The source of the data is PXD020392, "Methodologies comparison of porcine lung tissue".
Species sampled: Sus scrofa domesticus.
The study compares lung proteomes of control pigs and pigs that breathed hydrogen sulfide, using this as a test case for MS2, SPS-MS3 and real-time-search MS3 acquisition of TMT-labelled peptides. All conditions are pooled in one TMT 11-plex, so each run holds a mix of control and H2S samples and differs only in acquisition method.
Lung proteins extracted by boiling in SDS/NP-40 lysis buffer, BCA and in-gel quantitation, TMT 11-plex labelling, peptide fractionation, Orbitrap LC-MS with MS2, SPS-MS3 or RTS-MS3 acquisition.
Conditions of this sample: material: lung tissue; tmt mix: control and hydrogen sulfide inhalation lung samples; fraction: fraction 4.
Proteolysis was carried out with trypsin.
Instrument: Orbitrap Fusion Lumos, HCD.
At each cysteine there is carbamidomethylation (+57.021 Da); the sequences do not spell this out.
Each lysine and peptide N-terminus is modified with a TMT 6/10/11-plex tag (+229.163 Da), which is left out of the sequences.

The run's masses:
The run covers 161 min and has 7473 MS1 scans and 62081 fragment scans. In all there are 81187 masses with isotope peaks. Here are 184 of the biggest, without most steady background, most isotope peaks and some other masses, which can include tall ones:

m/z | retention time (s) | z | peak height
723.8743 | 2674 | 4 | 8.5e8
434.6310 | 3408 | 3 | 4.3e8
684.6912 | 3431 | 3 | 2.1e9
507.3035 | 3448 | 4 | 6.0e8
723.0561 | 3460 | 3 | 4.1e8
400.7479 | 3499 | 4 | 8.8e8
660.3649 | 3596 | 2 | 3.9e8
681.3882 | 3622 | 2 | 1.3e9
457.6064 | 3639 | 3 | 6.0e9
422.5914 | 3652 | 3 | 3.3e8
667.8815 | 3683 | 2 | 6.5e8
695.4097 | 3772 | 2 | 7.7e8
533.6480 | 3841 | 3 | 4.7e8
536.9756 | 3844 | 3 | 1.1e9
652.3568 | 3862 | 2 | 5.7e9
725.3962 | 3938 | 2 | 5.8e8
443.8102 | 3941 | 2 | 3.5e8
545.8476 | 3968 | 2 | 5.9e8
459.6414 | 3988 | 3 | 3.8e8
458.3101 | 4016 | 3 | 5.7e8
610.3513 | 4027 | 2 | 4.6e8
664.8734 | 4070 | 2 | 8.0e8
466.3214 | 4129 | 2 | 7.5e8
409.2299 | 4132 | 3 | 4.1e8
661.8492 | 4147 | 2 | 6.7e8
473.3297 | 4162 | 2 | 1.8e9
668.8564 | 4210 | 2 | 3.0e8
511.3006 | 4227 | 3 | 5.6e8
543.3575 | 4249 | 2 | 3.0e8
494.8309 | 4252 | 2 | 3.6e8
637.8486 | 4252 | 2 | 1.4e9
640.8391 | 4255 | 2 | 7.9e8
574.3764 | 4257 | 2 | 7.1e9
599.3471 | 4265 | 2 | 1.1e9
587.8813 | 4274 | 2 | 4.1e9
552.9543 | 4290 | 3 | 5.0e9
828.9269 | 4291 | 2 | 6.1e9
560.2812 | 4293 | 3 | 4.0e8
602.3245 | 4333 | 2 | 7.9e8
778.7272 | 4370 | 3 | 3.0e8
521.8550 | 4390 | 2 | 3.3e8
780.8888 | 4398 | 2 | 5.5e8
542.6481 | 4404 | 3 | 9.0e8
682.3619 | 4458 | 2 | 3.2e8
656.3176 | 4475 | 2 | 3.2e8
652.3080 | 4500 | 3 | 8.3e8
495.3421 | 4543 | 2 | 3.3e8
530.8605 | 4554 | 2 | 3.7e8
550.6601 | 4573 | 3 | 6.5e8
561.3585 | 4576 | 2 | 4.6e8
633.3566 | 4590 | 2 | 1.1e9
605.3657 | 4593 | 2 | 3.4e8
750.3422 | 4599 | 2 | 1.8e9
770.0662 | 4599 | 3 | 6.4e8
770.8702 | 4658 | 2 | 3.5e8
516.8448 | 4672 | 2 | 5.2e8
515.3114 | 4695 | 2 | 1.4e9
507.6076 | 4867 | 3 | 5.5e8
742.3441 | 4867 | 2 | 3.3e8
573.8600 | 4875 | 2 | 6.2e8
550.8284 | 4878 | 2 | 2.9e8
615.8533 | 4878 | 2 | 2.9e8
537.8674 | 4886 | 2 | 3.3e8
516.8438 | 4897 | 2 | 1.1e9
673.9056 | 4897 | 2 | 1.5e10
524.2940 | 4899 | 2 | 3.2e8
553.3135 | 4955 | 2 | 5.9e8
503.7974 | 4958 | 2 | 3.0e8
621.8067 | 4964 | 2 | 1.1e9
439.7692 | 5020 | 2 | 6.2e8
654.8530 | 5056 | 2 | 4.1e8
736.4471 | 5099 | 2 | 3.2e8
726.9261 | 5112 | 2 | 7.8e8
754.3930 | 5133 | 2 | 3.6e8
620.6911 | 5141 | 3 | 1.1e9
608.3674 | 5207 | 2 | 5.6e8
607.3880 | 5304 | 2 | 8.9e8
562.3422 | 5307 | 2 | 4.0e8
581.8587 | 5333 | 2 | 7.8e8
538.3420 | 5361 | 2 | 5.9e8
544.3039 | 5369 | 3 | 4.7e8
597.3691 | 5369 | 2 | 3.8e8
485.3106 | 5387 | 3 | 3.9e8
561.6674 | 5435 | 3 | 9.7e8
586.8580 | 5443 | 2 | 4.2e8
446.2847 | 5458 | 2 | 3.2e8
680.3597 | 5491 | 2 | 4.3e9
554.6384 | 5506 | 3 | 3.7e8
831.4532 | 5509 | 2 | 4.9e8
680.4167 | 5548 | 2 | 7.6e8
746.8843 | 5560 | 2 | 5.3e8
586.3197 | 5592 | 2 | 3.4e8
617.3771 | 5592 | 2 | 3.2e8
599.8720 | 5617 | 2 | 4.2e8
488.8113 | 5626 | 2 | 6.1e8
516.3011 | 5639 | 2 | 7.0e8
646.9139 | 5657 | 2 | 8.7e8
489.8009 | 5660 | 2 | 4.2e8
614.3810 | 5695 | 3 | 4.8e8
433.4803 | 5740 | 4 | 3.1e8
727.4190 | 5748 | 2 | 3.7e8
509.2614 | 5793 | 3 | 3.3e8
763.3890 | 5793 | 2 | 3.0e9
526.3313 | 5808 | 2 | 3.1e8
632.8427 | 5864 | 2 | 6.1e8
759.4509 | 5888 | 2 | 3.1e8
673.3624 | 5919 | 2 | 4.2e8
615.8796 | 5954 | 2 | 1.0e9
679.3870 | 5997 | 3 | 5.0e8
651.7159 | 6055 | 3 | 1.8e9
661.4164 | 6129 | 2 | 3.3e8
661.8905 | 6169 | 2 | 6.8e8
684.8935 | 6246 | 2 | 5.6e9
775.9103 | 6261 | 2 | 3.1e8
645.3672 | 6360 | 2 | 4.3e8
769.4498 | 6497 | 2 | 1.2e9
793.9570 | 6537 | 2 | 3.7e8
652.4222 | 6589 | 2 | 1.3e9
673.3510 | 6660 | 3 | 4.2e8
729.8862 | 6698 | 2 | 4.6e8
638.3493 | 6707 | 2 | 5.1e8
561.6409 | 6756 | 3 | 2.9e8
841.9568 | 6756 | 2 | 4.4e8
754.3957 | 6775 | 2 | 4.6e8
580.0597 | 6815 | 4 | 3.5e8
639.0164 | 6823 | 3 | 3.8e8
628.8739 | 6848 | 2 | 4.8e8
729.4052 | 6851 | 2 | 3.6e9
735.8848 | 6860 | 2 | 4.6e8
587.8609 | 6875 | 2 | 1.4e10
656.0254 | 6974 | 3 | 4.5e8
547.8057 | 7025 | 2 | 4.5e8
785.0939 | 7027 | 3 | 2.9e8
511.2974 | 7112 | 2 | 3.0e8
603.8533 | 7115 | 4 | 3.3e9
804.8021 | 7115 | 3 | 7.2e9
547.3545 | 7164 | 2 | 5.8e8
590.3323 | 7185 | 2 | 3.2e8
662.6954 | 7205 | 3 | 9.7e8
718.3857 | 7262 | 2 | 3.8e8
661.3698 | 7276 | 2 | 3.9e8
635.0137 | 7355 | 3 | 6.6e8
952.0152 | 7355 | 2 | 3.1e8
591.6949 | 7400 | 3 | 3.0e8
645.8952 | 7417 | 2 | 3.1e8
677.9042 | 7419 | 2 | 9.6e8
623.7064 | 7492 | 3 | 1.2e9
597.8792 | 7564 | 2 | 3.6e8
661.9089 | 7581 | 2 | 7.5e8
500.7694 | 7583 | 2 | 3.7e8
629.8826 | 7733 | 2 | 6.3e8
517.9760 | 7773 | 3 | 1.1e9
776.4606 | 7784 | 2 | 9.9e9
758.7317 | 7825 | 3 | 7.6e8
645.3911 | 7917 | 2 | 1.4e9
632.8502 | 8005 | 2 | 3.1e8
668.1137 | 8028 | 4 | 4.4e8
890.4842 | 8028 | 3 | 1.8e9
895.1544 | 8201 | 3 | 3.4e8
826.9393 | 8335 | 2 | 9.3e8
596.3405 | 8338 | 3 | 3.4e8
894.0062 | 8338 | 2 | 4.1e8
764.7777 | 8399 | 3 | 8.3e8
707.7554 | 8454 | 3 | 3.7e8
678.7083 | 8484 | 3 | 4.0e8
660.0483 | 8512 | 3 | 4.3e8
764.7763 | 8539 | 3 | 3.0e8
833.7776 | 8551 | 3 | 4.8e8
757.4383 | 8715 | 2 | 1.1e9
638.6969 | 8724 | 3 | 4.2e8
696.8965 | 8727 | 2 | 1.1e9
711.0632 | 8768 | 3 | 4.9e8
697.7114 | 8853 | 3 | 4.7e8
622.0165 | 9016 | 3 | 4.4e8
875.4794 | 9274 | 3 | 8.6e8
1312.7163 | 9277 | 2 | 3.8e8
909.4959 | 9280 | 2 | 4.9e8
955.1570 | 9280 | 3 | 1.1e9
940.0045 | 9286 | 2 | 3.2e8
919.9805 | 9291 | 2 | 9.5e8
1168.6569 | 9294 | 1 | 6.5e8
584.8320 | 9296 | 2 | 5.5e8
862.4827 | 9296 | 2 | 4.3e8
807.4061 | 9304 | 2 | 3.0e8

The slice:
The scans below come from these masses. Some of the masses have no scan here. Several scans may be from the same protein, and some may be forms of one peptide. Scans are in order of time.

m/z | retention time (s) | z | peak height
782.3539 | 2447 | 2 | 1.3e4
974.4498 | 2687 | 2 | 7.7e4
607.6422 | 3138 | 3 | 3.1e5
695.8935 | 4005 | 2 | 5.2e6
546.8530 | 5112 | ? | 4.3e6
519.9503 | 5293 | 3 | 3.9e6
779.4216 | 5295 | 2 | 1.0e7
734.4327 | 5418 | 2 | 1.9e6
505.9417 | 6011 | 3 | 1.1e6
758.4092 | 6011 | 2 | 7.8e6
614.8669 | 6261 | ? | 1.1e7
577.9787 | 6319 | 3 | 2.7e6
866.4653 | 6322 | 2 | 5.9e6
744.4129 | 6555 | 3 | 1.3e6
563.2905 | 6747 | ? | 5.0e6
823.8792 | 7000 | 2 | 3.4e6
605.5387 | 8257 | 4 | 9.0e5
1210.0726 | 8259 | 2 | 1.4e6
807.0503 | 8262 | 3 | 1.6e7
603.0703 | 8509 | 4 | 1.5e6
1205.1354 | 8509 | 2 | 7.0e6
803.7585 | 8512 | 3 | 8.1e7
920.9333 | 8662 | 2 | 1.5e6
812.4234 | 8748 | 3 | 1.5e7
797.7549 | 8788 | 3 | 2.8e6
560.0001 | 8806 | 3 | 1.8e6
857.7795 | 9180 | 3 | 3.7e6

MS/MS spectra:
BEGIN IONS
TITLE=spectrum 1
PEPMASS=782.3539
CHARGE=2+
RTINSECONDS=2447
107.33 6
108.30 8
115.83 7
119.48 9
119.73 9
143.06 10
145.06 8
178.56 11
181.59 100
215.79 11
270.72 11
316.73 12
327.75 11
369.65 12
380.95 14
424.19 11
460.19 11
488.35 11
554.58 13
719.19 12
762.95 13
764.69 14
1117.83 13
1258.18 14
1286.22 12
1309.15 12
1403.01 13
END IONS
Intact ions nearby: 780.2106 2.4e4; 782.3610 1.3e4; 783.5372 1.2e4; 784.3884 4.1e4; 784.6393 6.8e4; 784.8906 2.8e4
Fragment assignments: -
Rank 1: not identified

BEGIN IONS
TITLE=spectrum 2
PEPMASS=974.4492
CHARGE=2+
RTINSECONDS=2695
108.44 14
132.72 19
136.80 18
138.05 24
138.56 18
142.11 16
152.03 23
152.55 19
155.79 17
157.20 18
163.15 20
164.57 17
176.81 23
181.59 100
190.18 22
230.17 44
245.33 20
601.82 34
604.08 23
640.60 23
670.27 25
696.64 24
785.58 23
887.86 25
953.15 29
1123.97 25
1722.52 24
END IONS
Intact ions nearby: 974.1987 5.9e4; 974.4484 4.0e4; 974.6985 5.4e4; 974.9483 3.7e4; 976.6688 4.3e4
Fragment assignments: -
Rank 1: none found

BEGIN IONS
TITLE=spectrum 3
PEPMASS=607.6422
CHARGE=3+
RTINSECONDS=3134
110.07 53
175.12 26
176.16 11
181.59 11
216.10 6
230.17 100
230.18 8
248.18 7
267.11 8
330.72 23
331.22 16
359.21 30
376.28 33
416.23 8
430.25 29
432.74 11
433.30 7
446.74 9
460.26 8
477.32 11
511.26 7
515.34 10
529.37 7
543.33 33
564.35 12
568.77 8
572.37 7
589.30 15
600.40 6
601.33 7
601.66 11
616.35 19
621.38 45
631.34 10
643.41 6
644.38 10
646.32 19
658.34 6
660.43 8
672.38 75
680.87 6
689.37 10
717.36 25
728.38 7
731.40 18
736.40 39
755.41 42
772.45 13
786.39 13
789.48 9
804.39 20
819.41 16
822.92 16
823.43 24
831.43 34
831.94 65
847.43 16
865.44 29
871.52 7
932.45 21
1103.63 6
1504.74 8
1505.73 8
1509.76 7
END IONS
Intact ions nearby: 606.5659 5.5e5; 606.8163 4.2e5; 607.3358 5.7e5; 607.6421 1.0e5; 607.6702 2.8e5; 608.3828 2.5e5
Fragment assignments: 376.28 = y1 +K; 477.32 = y2 +T; 564.35 = y3 +S; 621.38 = y4 +G; 736.40 = y5 +N(deam); 865.44 = y6 +E; 359.21 = b1 +E; 430.25 = b2 +A; 543.33 = b3 +I; 672.38 = b4 +E; 819.41 = b5 +M(ox); 847.43 = y6-H2O; 755.41 = b5-CH4SO; 331.22 = a1; 515.34 = a3; 644.38 = a4; 110.07 = imm H; 230.17 = cleaved tag
Rank 1: EAIEM(ox)HEN(deam)GSTK
P(correct): 0.99
Could also be: nothing close
Protein: EGF-like domain-containing protein (A0A4X1TN20)

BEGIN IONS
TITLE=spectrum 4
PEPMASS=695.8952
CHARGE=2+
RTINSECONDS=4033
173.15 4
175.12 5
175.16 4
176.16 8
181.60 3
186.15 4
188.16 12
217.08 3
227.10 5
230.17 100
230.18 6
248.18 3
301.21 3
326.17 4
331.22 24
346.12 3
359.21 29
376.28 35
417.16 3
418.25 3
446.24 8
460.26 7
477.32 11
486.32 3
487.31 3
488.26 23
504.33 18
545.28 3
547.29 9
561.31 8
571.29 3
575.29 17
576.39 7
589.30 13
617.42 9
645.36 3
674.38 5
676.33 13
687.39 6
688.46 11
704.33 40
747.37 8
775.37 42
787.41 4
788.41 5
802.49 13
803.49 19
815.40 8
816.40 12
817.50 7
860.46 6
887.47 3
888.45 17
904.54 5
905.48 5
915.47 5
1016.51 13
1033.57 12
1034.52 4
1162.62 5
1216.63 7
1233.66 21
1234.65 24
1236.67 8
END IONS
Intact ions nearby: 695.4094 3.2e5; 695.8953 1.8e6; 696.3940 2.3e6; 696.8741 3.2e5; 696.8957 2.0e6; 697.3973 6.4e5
Fragment assignments: 376.28 = y1 +K; 477.32 = y2 +T; 576.39 = y3 +V; 802.49 = y5 +PE; 359.21 = b1 +E; 488.26 = b2 +E; 589.30 = b3 +T; 815.40 = b5 +PE; 571.29 = b3-H2O; 331.22 = a1; 460.26 = a2; 561.31 = a3; 787.41 = a5; 326.17 = internal PEV; 230.17 = cleaved tag
Rank 1: EETPEVTK
P(correct): 0.99
Could also be: nothing close
Protein: Microtubule associated protein 1B (MAP1B, A0A287BL20)
Likely also present: ESEEALQK (2+), giving 446.24 = b2; 504.33 = y2; 575.29 = b3; 617.42 = y3; 688.46 = y4; 704.33 = b4; 775.37 = b5; 817.50 = y5; 888.45 = b6; 1016.51 = b7; 1033.57 = y7

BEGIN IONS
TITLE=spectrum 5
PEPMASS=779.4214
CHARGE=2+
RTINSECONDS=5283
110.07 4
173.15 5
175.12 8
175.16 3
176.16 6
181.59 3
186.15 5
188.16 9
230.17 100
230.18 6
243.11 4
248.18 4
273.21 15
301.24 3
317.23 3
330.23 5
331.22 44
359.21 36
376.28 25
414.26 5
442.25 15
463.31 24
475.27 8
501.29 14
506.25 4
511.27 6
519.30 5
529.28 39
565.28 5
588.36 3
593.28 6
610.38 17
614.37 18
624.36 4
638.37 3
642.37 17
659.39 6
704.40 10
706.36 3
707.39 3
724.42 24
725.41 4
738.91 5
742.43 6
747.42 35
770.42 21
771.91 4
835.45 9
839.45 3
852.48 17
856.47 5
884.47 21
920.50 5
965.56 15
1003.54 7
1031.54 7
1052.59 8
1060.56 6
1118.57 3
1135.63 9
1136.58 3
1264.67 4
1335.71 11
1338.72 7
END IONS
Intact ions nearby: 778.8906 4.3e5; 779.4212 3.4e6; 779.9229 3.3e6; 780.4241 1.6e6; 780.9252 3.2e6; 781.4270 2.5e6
Fragment assignments: 376.28 = y1 +K; 463.31 = y2 +S; 610.38 = y3 +F; 724.42 = y4 +N; 852.48 = y5 +Q; 965.56 = y6 +I; 1052.59 = y7 +S; 359.21 = b1 +E; 506.25 = b2 +M(ox); 593.28 = b3 +S; 706.36 = b4 +I; 707.39 = y4-NH3; 835.45 = y5-NH3; 1135.63 = y8-CH4SO; 442.25 = b2-CH4SO; 529.28 = b3-CH4SO; 642.37 = b4-CH4SO; 770.42 = b5-CH4SO; 884.47 = b6-CH4SO; 1031.54 = b7-CH4SO; 1118.57 = b8-CH4SO; 331.22 = a1; 565.28 = a3; 747.42 = precursor-CH4SO(2+); 230.17 = cleaved tag
Rank 1: EM(ox)SIQNFSK
P(correct): 0.99
Could also be: nothing close
Protein: CD34 molecule (CD34, A0A8D1HHP8)

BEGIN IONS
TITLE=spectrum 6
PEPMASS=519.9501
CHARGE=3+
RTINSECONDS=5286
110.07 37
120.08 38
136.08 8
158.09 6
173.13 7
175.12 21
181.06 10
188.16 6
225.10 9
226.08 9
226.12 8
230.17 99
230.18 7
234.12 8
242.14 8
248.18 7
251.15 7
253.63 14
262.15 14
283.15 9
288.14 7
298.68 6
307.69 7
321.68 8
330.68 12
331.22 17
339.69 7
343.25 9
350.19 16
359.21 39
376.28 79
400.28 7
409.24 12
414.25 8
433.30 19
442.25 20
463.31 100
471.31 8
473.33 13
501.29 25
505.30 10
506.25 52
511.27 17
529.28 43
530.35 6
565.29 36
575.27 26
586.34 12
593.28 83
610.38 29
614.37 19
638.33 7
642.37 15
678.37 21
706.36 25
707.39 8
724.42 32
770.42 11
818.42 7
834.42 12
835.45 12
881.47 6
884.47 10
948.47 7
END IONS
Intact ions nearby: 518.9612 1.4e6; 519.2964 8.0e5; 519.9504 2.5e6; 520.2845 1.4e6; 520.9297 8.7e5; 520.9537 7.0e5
Same neutral mass as scan 5, in a different charge state and at about the same time. Shared peaks include scan 5's b1, b2, b3, b4, y1, y2, y3 and y4.
Fragment assignments: 376.28 = y1 +K; 463.31 = y2 +S; 610.38 = y3 +F; 724.42 = y4 +N; 359.21 = b1 +E; 506.25 = b2 +M(ox); 593.28 = b3 +S; 706.36 = b4 +I; 834.42 = b5 +Q; 948.47 = b6 +N; 707.39 = y4-NH3; 835.45 = y5-NH3; 442.25 = b2-CH4SO; 529.28 = b3-CH4SO; 575.27 = b3-H2O; 642.37 = b4-CH4SO; 770.42 = b5-CH4SO; 884.47 = b6-CH4SO; 331.22 = a1; 565.29 = a3; 678.37 = a4; 120.08 = imm F; 230.17 = cleaved tag
Rank 1: EM(ox)SIQNFSK
P(correct): 0.99
Could also be: nothing close
Protein: CD34 molecule (CD34, A0A8D1HHP8)

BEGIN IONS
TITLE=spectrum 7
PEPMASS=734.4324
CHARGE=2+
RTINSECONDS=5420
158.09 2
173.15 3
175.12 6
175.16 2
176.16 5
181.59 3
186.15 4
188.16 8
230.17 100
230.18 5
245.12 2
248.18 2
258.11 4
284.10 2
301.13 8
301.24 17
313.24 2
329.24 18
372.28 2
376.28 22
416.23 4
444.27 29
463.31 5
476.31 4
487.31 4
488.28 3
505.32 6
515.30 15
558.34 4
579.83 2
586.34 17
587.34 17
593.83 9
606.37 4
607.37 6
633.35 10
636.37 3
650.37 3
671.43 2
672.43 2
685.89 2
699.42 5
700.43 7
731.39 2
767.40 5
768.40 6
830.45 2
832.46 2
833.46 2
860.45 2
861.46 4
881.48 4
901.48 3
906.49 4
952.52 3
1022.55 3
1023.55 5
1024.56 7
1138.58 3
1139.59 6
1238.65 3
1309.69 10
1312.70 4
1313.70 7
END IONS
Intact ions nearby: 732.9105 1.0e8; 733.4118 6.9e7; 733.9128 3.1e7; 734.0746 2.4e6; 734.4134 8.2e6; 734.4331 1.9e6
Fragment assignments: 376.28 = y1 +K; 463.31 = y2 +S; 329.24 = b1 +V; 476.31 = b2 +F; 906.49 = b7; 301.24 = a1; 230.17 = cleaved tag
Rank 1: VFTGTGNVSK
P(correct): 0.70
Could also be: other (0.30)
Protein: Alpha-aminoadipic semialdehyde synthase, mitochondrial (AASS, A0A8D0YUY5), if the peptide is right

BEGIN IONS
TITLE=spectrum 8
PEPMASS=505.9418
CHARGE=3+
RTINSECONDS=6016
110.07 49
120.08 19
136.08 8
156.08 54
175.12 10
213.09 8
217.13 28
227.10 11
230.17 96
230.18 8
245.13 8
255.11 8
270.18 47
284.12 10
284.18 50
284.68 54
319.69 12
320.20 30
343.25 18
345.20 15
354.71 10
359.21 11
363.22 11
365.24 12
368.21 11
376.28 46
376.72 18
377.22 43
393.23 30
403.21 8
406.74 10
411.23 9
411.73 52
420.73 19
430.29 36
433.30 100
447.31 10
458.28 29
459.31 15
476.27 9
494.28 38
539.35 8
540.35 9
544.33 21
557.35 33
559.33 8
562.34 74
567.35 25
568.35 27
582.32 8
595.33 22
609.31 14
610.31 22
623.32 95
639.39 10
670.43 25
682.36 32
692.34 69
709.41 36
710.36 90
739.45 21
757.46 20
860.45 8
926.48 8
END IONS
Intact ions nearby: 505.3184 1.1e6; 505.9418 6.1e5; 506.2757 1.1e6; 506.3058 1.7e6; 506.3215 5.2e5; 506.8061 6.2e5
Fragment assignments: 376.28 = y1 +K; 433.30 = y2 +G; 562.34 = y3 +E; 709.41 = y4 +F; 393.23 = b1 +Y; 494.28 = b2 +T; 623.32 = b3 +E; 710.36 = b4 +S; 544.33 = y3-H2O; 476.27 = b2-H2O; 692.34 = b4-H2O; 365.24 = a1; 595.33 = a3; 682.36 = a4; 120.08 = imm F; 136.08 = imm Y; 230.17 = cleaved tag
Rank 1: YTESPFEGK
P(correct): 0.99
Could also be: nothing close
Protein: Microtubule associated protein 1B (MAP1B, A0A287BL20)

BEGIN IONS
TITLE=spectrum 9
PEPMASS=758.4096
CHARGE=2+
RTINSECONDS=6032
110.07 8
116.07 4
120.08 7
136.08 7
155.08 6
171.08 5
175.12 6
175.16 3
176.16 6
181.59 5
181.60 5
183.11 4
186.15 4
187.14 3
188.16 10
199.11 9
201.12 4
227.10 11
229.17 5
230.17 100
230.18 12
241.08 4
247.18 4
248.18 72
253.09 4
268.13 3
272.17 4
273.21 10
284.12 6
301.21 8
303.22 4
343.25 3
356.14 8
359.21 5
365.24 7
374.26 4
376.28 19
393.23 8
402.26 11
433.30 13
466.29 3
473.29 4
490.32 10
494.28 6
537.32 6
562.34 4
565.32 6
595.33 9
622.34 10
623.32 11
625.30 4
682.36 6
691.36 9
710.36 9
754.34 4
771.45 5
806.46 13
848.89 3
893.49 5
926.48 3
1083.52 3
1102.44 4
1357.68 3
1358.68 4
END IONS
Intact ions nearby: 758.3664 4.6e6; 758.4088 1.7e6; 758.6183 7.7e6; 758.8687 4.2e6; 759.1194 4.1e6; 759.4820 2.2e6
The same neutral mass as scan 8, at another charge and at about the same time. Shared peaks include that scan's b1, b2, b3, b4, y1, y2 and y3.
Fragment assignments: 376.28 = y1 +K; 433.30 = y2 +G; 562.34 = y3 +E; 806.46 = y5 +PF; 893.49 = y6 +S; 393.23 = b1 +Y; 494.28 = b2 +T; 623.32 = b3 +E; 710.36 = b4 +S; 1083.52 = b7 +PFE; 365.24 = a1; 466.29 = a2; 595.33 = a3; 682.36 = a4; 120.08 = imm F; 136.08 = imm Y; 230.17 = cleaved tag
Rank 1: YTESPFEGK
P(correct): 0.99
Could also be: nothing close
Protein: Microtubule associated protein 1B (MAP1B, A0A287BL20)

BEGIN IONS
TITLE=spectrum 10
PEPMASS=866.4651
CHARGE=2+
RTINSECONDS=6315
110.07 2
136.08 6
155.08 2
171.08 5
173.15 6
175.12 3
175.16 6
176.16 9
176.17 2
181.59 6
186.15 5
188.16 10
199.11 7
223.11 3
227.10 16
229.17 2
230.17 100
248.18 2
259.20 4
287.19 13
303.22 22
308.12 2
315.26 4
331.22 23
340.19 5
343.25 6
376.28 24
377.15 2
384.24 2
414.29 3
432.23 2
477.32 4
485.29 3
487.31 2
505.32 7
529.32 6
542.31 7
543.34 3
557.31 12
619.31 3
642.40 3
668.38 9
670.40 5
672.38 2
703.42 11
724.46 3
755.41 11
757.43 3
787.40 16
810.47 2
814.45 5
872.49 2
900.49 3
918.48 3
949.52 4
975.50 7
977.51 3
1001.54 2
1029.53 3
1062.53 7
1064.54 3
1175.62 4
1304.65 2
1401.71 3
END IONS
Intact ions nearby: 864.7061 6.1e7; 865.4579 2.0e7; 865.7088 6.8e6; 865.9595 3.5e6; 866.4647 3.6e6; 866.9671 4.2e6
Fragment assignments: 376.28 = y1 +K; 505.32 = y2 +E; 668.38 = y3 +Y; 755.41 = y4 +S; 918.48 = y5 +Y; 975.50 = y6 +G; 1062.53 = y7 +S; 1175.62 = y8 +L; 1304.65 = y9 +E; 1401.71 = y10 +P; 331.22 = b1 +T; 557.31 = b3 +PE; 670.40 = b4 +L; 757.43 = b5 +S; 814.45 = b6 +G; 977.51 = b7 +Y; 1064.54 = b8 +S; 487.31 = y2-H2O; 303.22 = a1; 529.32 = a3; 642.40 = a4; 949.52 = a7; 308.12 = internal SGY; 340.19 = internal PEL; 136.08 = imm Y; 230.17 = cleaved tag
Rank 1: TPELSGYSYEK
P(correct): 0.99
Could also be: nothing close
Protein: Microtubule associated protein 1B (MAP1B, A0A287BL20)

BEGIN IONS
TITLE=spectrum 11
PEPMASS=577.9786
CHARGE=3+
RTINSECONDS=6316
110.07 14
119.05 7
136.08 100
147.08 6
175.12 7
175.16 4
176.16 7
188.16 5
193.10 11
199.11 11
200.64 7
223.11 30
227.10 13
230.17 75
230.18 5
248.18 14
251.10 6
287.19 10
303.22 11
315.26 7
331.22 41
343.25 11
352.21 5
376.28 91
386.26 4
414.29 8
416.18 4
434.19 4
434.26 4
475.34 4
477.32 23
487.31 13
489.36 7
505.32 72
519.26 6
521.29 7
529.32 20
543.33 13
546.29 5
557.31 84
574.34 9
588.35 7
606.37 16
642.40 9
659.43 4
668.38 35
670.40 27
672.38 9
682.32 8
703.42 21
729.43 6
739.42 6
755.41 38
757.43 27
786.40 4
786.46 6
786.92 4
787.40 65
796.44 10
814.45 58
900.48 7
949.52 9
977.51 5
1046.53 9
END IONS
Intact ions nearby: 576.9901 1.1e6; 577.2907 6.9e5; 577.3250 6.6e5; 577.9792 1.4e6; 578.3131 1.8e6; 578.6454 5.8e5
Same neutral mass as scan 10, in a different charge state and at about the same time. Recurring here: that scan's b4, b5, b6, b7, y1, y2, y3 and y4.
Fragment assignments: 376.28 = y1 +K; 505.32 = y2 +E; 668.38 = y3 +Y; 755.41 = y4 +S; 331.22 = b1 +T; 557.31 = b3 +PE; 670.40 = b4 +L; 757.43 = b5 +S; 814.45 = b6 +G; 977.51 = b7 +Y; 487.31 = y2-H2O; 739.42 = b5-H2O; 796.44 = b6-H2O; 1046.53 = b8-H2O; 303.22 = a1; 529.32 = a3; 642.40 = a4; 729.43 = a5; 786.46 = a6; 949.52 = a7; 199.11 = internal PE-CO; 223.11 = internal YS-CO; 227.10 = internal PE; 251.10 = internal YS; 136.08 = imm Y; 230.17 = cleaved tag
Rank 1: TPELSGYSYEK
P(correct): 0.99
Could also be: nothing close
Protein: Microtubule associated protein 1B (MAP1B, A0A287BL20)

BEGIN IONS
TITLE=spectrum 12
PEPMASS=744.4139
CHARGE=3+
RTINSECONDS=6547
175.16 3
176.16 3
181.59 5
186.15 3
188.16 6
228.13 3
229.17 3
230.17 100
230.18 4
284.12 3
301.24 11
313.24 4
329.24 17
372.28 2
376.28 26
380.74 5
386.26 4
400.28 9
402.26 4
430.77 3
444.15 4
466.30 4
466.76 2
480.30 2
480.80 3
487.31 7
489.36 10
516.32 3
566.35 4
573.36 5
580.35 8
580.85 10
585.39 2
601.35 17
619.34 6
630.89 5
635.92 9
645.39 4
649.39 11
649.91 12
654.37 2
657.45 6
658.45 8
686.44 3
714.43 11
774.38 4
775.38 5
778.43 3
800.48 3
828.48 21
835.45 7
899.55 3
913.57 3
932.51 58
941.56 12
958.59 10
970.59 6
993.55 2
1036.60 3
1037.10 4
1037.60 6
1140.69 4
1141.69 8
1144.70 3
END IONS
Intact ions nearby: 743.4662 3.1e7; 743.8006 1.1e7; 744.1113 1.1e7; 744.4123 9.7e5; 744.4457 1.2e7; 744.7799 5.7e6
Fragment assignments: 376.28 = y1 +K; 654.37 = y3 +YD; 993.55 = y6 +PIE; 402.26 = b3(2+) +KTD; 430.77 = b4(2+) +G; 480.30 = b5(2+) +V; 619.34 = b7(2+) +YD; 230.17 = cleaved tag; 480.80 = b5(2+) isotope
Rank 1: KTDGVYDPIEYDK at M+1
P(correct): 0.65
Could also be: other (0.35)
Protein: Alpha-aminoadipic semialdehyde synthase, mitochondrial (AASS, A0A8D0YUY5), if the peptide is right

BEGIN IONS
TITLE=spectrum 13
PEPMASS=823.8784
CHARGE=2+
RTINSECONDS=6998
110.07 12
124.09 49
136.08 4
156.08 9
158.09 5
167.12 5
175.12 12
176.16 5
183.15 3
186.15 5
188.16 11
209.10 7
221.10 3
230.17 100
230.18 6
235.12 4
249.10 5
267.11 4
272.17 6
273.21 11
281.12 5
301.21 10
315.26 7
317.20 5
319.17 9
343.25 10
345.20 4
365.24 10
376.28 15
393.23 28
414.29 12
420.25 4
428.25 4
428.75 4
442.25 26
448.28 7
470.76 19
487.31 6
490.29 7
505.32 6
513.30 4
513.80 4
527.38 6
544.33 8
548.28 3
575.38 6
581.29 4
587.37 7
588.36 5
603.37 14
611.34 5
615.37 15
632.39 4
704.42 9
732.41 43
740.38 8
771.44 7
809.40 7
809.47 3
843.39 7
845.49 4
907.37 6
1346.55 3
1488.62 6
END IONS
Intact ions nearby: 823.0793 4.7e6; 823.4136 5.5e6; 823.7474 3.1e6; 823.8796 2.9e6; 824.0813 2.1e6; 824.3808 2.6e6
Fragment assignments: -
Rank 1: none found

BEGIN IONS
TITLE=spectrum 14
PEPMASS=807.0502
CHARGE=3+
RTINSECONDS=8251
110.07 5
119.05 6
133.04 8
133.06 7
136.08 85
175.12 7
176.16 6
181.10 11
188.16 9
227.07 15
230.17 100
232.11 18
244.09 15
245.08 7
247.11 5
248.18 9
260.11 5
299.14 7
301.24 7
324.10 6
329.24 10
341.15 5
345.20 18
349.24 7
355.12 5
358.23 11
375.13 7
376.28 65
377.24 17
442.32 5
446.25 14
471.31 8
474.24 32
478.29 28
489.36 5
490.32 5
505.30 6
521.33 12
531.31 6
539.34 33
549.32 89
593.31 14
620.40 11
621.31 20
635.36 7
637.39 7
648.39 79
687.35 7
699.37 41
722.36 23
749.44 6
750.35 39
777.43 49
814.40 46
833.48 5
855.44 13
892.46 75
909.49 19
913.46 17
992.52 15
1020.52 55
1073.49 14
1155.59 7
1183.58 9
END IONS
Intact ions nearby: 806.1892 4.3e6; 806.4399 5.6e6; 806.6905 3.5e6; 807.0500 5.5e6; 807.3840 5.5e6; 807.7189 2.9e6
Fragment assignments: 376.28 = y1 +K; 539.34 = y2 +Y; 699.37 = y3 +C; 814.40 = y4 +D; 913.46 = y5 +V; 1073.49 = y6 +C; 377.24 = b1 +F; 478.29 = b2 +T; 549.32 = b3 +A; 648.39 = b4 +V; 777.43 = b5 +E; 892.46 = b6 +D; 1020.52 = b7 +Q; 1183.58 = b8 +Y; 531.31 = b3-H2O; 349.24 = a1; 521.33 = a3; 620.40 = a4; 749.44 = a5; 992.52 = a7; 1155.59 = a8; 227.07 = internal ED-H2O; 232.11 = internal CV-CO; 244.09 = internal DQ; 245.08 = internal ED; 260.11 = internal CV; 324.10 = internal YC; 375.13 = internal CVD; 133.04 = imm C(cam); 136.08 = imm Y; 230.17 = cleaved tag
Rank 1: FTAVEDQYYCVDCYK
P(correct): 0.99
Could also be: nothing close
Protein: Four and a half LIM domains protein 1 (FHL1, A0A8D1I0D6)

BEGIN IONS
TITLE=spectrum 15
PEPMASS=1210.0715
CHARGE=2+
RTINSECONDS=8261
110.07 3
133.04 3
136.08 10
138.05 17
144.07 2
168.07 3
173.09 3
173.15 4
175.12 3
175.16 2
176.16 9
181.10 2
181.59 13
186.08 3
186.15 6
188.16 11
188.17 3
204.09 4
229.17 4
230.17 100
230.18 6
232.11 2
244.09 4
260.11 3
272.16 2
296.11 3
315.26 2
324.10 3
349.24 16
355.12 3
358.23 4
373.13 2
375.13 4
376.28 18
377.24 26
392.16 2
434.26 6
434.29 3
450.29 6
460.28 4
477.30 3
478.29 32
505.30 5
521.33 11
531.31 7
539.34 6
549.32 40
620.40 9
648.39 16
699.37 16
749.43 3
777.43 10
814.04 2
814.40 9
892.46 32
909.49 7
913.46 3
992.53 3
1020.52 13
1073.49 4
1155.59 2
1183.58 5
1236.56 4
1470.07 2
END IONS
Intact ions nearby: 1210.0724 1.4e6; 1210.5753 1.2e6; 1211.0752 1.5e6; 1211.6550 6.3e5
The same neutral mass as scan 14, at another charge and at about the same time. Shared peaks include that scan's b7, b8, y1, y2, y3, y4, y5 and y6.
Fragment assignments: 376.28 = y1 +K; 539.34 = y2 +Y; 699.37 = y3 +C; 814.40 = y4 +D; 913.46 = y5 +V; 1073.49 = y6 +C; 1236.56 = y7 +Y; 377.24 = b1 +F; 478.29 = b2 +T; 549.32 = b3 +A; 648.39 = b4 +V; 777.43 = b5 +E; 892.46 = b6 +D; 1020.52 = b7 +Q; 1183.58 = b8 +Y; 460.28 = b2-H2O; 531.31 = b3-H2O; 349.24 = a1; 450.29 = a2; 521.33 = a3; 620.40 = a4; 749.43 = a5; 992.53 = a7; 1155.59 = a8; 173.09 = internal TA; 232.11 = internal CV-CO; 244.09 = internal DQ; 260.11 = internal CV; 272.16 = internal TAV; 296.11 = internal YC-CO; 324.10 = internal YC; 355.12 = internal EDQ-H2O; 373.13 = internal EDQ; 375.13 = internal CVD; 133.04 = imm C(cam); 136.08 = imm Y; 230.17 = cleaved tag
Rank 1: FTAVEDQYYCVDCYK
P(correct): 0.99
Could also be: nothing close
Protein: Four and a half LIM domains protein 1 (FHL1, A0A8D1I0D6)

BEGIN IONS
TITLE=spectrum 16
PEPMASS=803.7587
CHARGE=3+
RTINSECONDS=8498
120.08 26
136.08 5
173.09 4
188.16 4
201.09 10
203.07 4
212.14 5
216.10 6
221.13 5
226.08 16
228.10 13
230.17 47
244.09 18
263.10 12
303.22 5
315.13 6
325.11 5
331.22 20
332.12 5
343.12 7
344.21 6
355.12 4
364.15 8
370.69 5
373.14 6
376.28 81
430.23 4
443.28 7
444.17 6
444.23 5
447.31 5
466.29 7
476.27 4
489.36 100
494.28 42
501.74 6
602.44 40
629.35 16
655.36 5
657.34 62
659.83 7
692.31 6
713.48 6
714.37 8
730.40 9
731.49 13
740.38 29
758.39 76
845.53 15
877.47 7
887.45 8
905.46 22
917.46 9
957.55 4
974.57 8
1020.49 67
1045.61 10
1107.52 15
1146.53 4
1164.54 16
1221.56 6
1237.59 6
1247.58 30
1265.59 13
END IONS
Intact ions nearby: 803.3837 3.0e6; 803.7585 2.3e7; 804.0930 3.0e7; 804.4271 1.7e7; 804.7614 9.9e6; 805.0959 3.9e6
Fragment assignments: 376.28 = y1 +K; 489.36 = y2 +L; 602.44 = y3 +I; 731.49 = y4 +E; 845.53 = y5 +N; 974.57 = y6 +E; 1045.61 = y7 +A; 331.22 = b1 +T; 494.28 = b2 +Y; 657.34 = b3 +Y; 758.39 = b4 +T; 905.46 = b5 +F; 1020.49 = b6 +D; 1107.52 = b7 +S; 1164.54 = b8 +G; 1265.59 = b9 +T; 713.48 = y4-H2O; 957.55 = y6-NH3; 476.27 = b2-H2O; 740.38 = b4-H2O; 887.45 = b5-H2O; 1146.53 = b8-H2O; 1247.58 = b9-H2O; 303.22 = a1; 466.29 = a2; 629.35 = a3; 730.40 = a4; 877.47 = a5; 1237.59 = a9; 173.09 = internal AE-CO; 201.09 = internal AE; 203.07 = internal DS; 216.10 = internal EN-CO; 226.08 = internal EN-H2O; 244.09 = internal EN; 263.10 = internal FD; 315.13 = internal AEN; 355.12 = internal ENE-H2O; 364.15 = internal TFD; 373.14 = internal ENE; 444.17 = internal AENE; 120.08 = imm F; 136.08 = imm Y; 230.17 = cleaved tag
Rank 1: TYYTFDSGTVAENEILK
P(correct): 0.99
Could also be: nothing close
Protein: Indolethylamine N-methyltransferase (A0A480ZLY1)

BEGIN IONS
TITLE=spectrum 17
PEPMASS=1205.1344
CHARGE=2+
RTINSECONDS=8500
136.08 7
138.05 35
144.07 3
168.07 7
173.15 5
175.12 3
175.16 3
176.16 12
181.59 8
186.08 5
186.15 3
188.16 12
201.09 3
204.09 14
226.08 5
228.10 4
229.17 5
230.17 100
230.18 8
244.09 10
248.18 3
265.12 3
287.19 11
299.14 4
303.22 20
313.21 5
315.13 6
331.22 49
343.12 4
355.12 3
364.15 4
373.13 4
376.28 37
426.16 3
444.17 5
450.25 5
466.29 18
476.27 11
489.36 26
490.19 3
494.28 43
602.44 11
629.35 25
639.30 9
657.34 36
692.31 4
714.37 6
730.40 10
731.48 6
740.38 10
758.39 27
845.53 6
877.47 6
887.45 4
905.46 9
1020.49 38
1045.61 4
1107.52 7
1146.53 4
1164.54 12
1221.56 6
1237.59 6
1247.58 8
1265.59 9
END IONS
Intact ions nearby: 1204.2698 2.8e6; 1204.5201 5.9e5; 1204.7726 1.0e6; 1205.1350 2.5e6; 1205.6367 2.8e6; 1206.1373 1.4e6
The same neutral mass as scan 16, in a different charge state and at about the same time. The peaks in common include that scan's b8, b9, y1, y2, y3, y4, y5 and y7.
Fragment assignments: 376.28 = y1 +K; 489.36 = y2 +L; 602.44 = y3 +I; 731.48 = y4 +E; 845.53 = y5 +N; 1045.61 = y7 +AE; 331.22 = b1 +T; 494.28 = b2 +Y; 657.34 = b3 +Y; 758.39 = b4 +T; 905.46 = b5 +F; 1020.49 = b6 +D; 1107.52 = b7 +S; 1164.54 = b8 +G; 1265.59 = b9 +T; 476.27 = b2-H2O; 740.38 = b4-H2O; 887.45 = b5-H2O; 1146.53 = b8-H2O; 1247.58 = b9-H2O; 303.22 = a1; 466.29 = a2; 629.35 = a3; 730.40 = a4; 877.47 = a5; 1237.59 = a9; 201.09 = internal AE; 226.08 = internal EN-H2O; 244.09 = internal EN; 265.12 = internal YT; 315.13 = internal AEN; 355.12 = internal ENE-H2O; 364.15 = internal TFD; 373.13 = internal ENE; 444.17 = internal AENE; 136.08 = imm Y; 230.17 = cleaved tag
Rank 1: TYYTFDSGTVAENEILK
P(correct): 0.99
Could also be: nothing close
Protein: Indolethylamine N-methyltransferase (A0A480ZLY1)

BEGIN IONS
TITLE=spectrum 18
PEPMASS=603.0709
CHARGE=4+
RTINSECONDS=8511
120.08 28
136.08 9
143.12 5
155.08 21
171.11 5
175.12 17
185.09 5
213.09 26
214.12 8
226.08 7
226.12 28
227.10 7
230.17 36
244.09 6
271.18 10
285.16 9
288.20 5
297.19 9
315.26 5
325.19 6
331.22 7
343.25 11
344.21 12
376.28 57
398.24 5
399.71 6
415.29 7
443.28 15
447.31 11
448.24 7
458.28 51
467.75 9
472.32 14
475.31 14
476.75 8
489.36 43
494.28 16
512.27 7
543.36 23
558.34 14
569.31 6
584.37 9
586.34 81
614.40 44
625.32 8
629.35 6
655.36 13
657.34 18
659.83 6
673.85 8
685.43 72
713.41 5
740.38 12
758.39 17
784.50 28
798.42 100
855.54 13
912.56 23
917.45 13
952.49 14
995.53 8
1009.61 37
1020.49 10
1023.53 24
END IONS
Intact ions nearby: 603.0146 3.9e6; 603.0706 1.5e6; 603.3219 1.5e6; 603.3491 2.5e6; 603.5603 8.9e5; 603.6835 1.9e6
The same neutral mass as scan 16, at another charge and at about the same time. The peaks in common include scan 16's b1, b2, b3, b4, b6, y1 and y2.
Fragment assignments: 376.28 = y1 +K; 489.36 = y2 +L; 331.22 = b1 +T; 494.28 = b2 +Y; 657.34 = b3 +Y; 758.39 = b4 +T; 1020.49 = b6 +FD; 740.38 = b4-H2O; 629.35 = a3; 120.08 = imm F; 136.08 = imm Y; 230.17 = cleaved tag
Rank 1: TYYTFDSGTVAENEILK
P(correct): 0.90
Could also be: nothing close
Protein: Indolethylamine N-methyltransferase (A0A480ZLY1)
Likely also present: LDQPDPGAVAAAAILR (3+), giving 175.12 = y1; 288.20 = y2; 458.28 = b2; 472.32 = y4; 543.36 = y5; 586.34 = b3; 614.40 = y6; 685.43 = y7; 784.50 = y8; 798.42 = b5; 855.54 = y9; 912.56 = y10; 952.49 = b7; 1009.61 = y11; 1023.53 = b8

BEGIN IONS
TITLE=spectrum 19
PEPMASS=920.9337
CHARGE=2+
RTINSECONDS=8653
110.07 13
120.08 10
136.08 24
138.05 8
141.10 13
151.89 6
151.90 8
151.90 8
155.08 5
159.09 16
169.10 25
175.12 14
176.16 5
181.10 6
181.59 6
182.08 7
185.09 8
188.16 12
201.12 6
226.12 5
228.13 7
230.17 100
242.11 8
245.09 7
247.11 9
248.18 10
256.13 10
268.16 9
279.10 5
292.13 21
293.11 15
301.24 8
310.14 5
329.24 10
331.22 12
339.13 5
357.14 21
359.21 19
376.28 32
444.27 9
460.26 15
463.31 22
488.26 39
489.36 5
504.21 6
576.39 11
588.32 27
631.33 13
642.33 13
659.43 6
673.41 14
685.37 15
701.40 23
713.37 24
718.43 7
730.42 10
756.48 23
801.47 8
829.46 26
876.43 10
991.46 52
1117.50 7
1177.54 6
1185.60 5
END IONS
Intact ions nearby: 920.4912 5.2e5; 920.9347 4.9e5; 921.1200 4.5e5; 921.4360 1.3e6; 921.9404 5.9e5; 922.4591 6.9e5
Fragment assignments: 182.08 = y1 +Y; 310.14 = y2 +Q; 359.21 = b1 +E; 488.26 = b2 +E; 642.33 = b4 +PG; 713.37 = b5 +A; 876.43 = b6 +Y; 991.46 = b7 +D; 1177.54 = b8 +W; 292.13 = y2-H2O; 293.11 = y2-NH3; 331.22 = a1; 460.26 = a2; 685.37 = a5; 226.12 = internal PGA; 256.13 = internal SPA; 268.16 = internal PAV; 504.21 = internal PGAYD; 136.08 = imm Y; 159.09 = imm W; 230.17 = cleaved tag
Rank 1: EEPGAYDWSPAVQY
P(correct): 0.99
Could also be: nothing close
Protein: Indolethylamine N-methyltransferase (A0A480ZLY1)

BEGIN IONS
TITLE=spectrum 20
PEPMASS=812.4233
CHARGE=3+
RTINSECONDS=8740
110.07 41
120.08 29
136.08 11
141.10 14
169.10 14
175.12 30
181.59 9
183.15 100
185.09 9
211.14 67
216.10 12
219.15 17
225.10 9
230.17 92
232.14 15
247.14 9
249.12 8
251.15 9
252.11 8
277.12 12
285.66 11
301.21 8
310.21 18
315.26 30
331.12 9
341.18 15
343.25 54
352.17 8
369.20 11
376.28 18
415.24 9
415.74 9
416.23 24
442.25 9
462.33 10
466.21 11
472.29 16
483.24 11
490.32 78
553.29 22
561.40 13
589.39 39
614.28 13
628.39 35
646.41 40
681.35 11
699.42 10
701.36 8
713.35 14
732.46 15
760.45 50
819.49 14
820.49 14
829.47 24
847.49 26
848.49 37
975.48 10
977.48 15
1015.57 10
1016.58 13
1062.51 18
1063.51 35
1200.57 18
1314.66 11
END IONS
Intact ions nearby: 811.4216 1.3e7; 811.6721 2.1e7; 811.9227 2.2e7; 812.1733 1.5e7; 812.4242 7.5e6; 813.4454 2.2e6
Fragment assignments: -
Rank 1: unknown
A peptide near this m/z would explain some peaks: IFVGNSPAPIVFENTDLHSYVVMNHGR (4+), giving 175.12 = y1; 232.14 = y2; 369.20 = y3; 483.24 = y4; 490.32 = b2; 589.39 = b3; 614.28 = y5; 646.41 = b4; 713.35 = y6; 760.45 = b5; 847.49 = b6; 975.48 = y8; 1015.57 = b8; 1062.51 = y9

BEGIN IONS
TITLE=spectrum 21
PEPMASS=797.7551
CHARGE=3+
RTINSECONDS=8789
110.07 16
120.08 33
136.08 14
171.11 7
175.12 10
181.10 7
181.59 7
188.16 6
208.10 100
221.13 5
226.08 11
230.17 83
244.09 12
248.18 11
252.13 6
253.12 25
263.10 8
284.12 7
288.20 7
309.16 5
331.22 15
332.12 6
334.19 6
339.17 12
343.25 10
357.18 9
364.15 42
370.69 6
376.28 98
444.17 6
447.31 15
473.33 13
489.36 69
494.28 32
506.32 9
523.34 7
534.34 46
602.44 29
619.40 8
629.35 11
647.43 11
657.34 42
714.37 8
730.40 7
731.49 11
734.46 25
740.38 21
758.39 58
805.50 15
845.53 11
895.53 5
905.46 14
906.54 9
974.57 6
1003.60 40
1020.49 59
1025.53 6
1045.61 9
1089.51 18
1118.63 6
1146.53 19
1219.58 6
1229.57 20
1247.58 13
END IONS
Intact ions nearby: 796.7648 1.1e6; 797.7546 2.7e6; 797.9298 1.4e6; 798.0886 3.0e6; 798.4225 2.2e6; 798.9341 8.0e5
Fragment assignments: -
Rank 1: none found

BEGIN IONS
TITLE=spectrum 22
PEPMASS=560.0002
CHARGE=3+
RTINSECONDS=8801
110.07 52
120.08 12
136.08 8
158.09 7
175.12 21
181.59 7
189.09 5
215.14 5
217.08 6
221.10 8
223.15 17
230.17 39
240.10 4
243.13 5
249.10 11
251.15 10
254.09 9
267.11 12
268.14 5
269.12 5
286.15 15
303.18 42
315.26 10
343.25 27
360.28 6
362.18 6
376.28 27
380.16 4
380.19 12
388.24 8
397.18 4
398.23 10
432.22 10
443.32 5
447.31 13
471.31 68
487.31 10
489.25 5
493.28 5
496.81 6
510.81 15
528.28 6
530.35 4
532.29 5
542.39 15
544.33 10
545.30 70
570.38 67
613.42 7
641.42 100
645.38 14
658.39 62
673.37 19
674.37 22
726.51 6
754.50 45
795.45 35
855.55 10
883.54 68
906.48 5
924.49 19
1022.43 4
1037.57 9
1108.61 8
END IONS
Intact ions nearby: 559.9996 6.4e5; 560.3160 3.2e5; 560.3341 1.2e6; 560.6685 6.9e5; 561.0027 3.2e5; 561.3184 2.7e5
Fragment assignments: 175.12 = y1 +R; 303.18 = y2 +Q; 432.22 = y3 +E; 545.30 = y4 +L; 658.39 = y5 +I; 795.45 = y6 +H; 398.23 = y6(2+); 924.49 = y7 +E; 1037.57 = y8 +L; 1108.61 = y9 +A; 343.25 = b1 +L; 471.31 = b2 +Q; 570.38 = b3 +V; 641.42 = b4 +A; 754.50 = b5 +L; 883.54 = b6 +E; 510.81 = b7(2+) +H; 158.09 = y1-NH3; 286.15 = y2-NH3; 528.28 = y4-NH3; 906.48 = y7-H2O; 315.26 = a1; 443.32 = a2; 542.39 = a3; 613.42 = a4; 726.51 = a5; 855.55 = a6; 215.14 = internal LE-CO; 223.15 = internal HI-CO; 243.13 = internal LE; 249.10 = internal EH-H2O; 251.15 = internal HI; 267.11 = internal EH; 362.18 = internal LEH-H2O; 380.19 = internal LEH; 493.28 = internal LEHI; 110.07 = imm H; 230.17 = cleaved tag
Rank 1: LQVALEHILEQR
P(correct): 0.99
Could also be: nothing close
Protein: DENN domain-containing protein 2A isoform a (A0A481DC21)

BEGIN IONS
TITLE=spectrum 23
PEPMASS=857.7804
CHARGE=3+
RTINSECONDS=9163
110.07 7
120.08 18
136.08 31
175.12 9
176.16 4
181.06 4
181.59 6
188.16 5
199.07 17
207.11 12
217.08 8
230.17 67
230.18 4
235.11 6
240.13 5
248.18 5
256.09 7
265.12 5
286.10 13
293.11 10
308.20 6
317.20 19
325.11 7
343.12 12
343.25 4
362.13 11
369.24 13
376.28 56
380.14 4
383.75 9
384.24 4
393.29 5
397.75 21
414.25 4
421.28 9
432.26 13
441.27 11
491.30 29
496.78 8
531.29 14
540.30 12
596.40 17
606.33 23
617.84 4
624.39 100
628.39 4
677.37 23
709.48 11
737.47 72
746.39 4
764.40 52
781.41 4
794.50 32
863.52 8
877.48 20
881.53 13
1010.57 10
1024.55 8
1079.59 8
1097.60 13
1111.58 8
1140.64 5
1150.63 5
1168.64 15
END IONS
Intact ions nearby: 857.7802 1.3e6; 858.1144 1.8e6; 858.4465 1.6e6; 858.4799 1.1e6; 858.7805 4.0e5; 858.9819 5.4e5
Fragment assignments: 376.28 = y1 +K; 491.30 = y2 +D; 606.33 = y3 +D; 677.37 = y4 +A; 764.40 = y5 +S; 877.48 = y6 +L; 1024.55 = y7 +F; 1111.58 = y8 +S; 317.20 = b1 +S; 414.25 = b2 +P; 624.39 = b4 +PL; 737.47 = b5 +I; 794.50 = b6 +G; 881.53 = b7 +S; 1010.57 = b8 +E; 1097.60 = b9 +S; 1168.64 = b10 +A; 746.39 = y5-H2O; 863.52 = b7-H2O; 1079.59 = b9-H2O; 1150.63 = b10-H2O; 596.40 = a4; 709.48 = a5; 1140.64 = a10; 199.07 = internal SE-H2O; 207.11 = internal AY-CO; 217.08 = internal SE; 235.11 = internal AY; 265.12 = internal YE-CO; 293.11 = internal YE; 308.20 = internal PPL; 362.13 = internal YES-H2O; 380.14 = internal YES; 421.28 = internal PPLI; 120.08 = imm F; 136.08 = imm Y; 230.17 = cleaved tag
Rank 1: SPPLIGSESAYESFLSADDK
P(correct): 0.99
Could also be: nothing close
Protein: Microtubule associated protein 1B (MAP1B, A0A287BL20)

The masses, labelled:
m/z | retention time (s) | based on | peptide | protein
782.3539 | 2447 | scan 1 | unknown | -
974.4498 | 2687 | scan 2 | unknown | -
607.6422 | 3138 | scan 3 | EAIEM(ox)HEN(deam)GSTK | EGF-like domain-containing protein (A0A4X1TN20)
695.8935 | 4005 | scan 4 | EETPEVTK | MAP1B
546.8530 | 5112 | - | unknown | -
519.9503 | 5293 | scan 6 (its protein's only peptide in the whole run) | EM(ox)SIQNFSK | CD34 (rests on one peptide)
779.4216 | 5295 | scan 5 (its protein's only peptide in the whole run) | EM(ox)SIQNFSK | CD34 (rests on one peptide)
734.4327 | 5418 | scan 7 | VFTGTGNVSK (uncertain) | AASS, if the peptide is right
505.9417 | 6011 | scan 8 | YTESPFEGK | MAP1B
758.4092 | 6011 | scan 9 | YTESPFEGK | MAP1B
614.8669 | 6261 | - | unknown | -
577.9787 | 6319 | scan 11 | TPELSGYSYEK | MAP1B
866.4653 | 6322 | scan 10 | TPELSGYSYEK | MAP1B
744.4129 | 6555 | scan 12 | KTDGVYDPIEYDK at M+1 (uncertain) | AASS, if the peptide is right
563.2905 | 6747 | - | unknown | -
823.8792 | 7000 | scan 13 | unknown | -
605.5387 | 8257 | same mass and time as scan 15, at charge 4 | FTAVEDQYYCVDCYK | FHL1
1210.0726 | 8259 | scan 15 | FTAVEDQYYCVDCYK | FHL1
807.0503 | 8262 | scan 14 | FTAVEDQYYCVDCYK | FHL1
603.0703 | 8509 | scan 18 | TYYTFDSGTVAENEILK | Indolethylamine N-methyltransferase (A0A480ZLY1)
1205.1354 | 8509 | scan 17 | TYYTFDSGTVAENEILK | Indolethylamine N-methyltransferase (A0A480ZLY1)
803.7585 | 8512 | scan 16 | TYYTFDSGTVAENEILK | Indolethylamine N-methyltransferase (A0A480ZLY1)
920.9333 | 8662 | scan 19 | EEPGAYDWSPAVQY | Indolethylamine N-methyltransferase (A0A480ZLY1)
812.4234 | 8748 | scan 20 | unknown | -
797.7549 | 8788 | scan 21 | unknown | -
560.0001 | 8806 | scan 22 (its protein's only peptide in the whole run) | LQVALEHILEQR | DENN domain-containing protein 2A isoform a (A0A481DC21) (rests on one peptide)
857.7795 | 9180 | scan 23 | SPPLIGSESAYESFLSADDK | MAP1B

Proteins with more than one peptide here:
- Scans 4, 8, 9, 10, 11 and 23: 4 peptides of Microtubule associated protein 1B (MAP1B, A0A287BL20). These scans cover residues 563-570, 1406-1425, 1430-1438 and 1972-1982 of its 2474 residues.
- Scans 16, 17, 18 and 19: 2 peptides of Indolethylamine N-methyltransferase (A0A480ZLY1). These scans cover residues 22-38 and 99-112 of its 262 residues.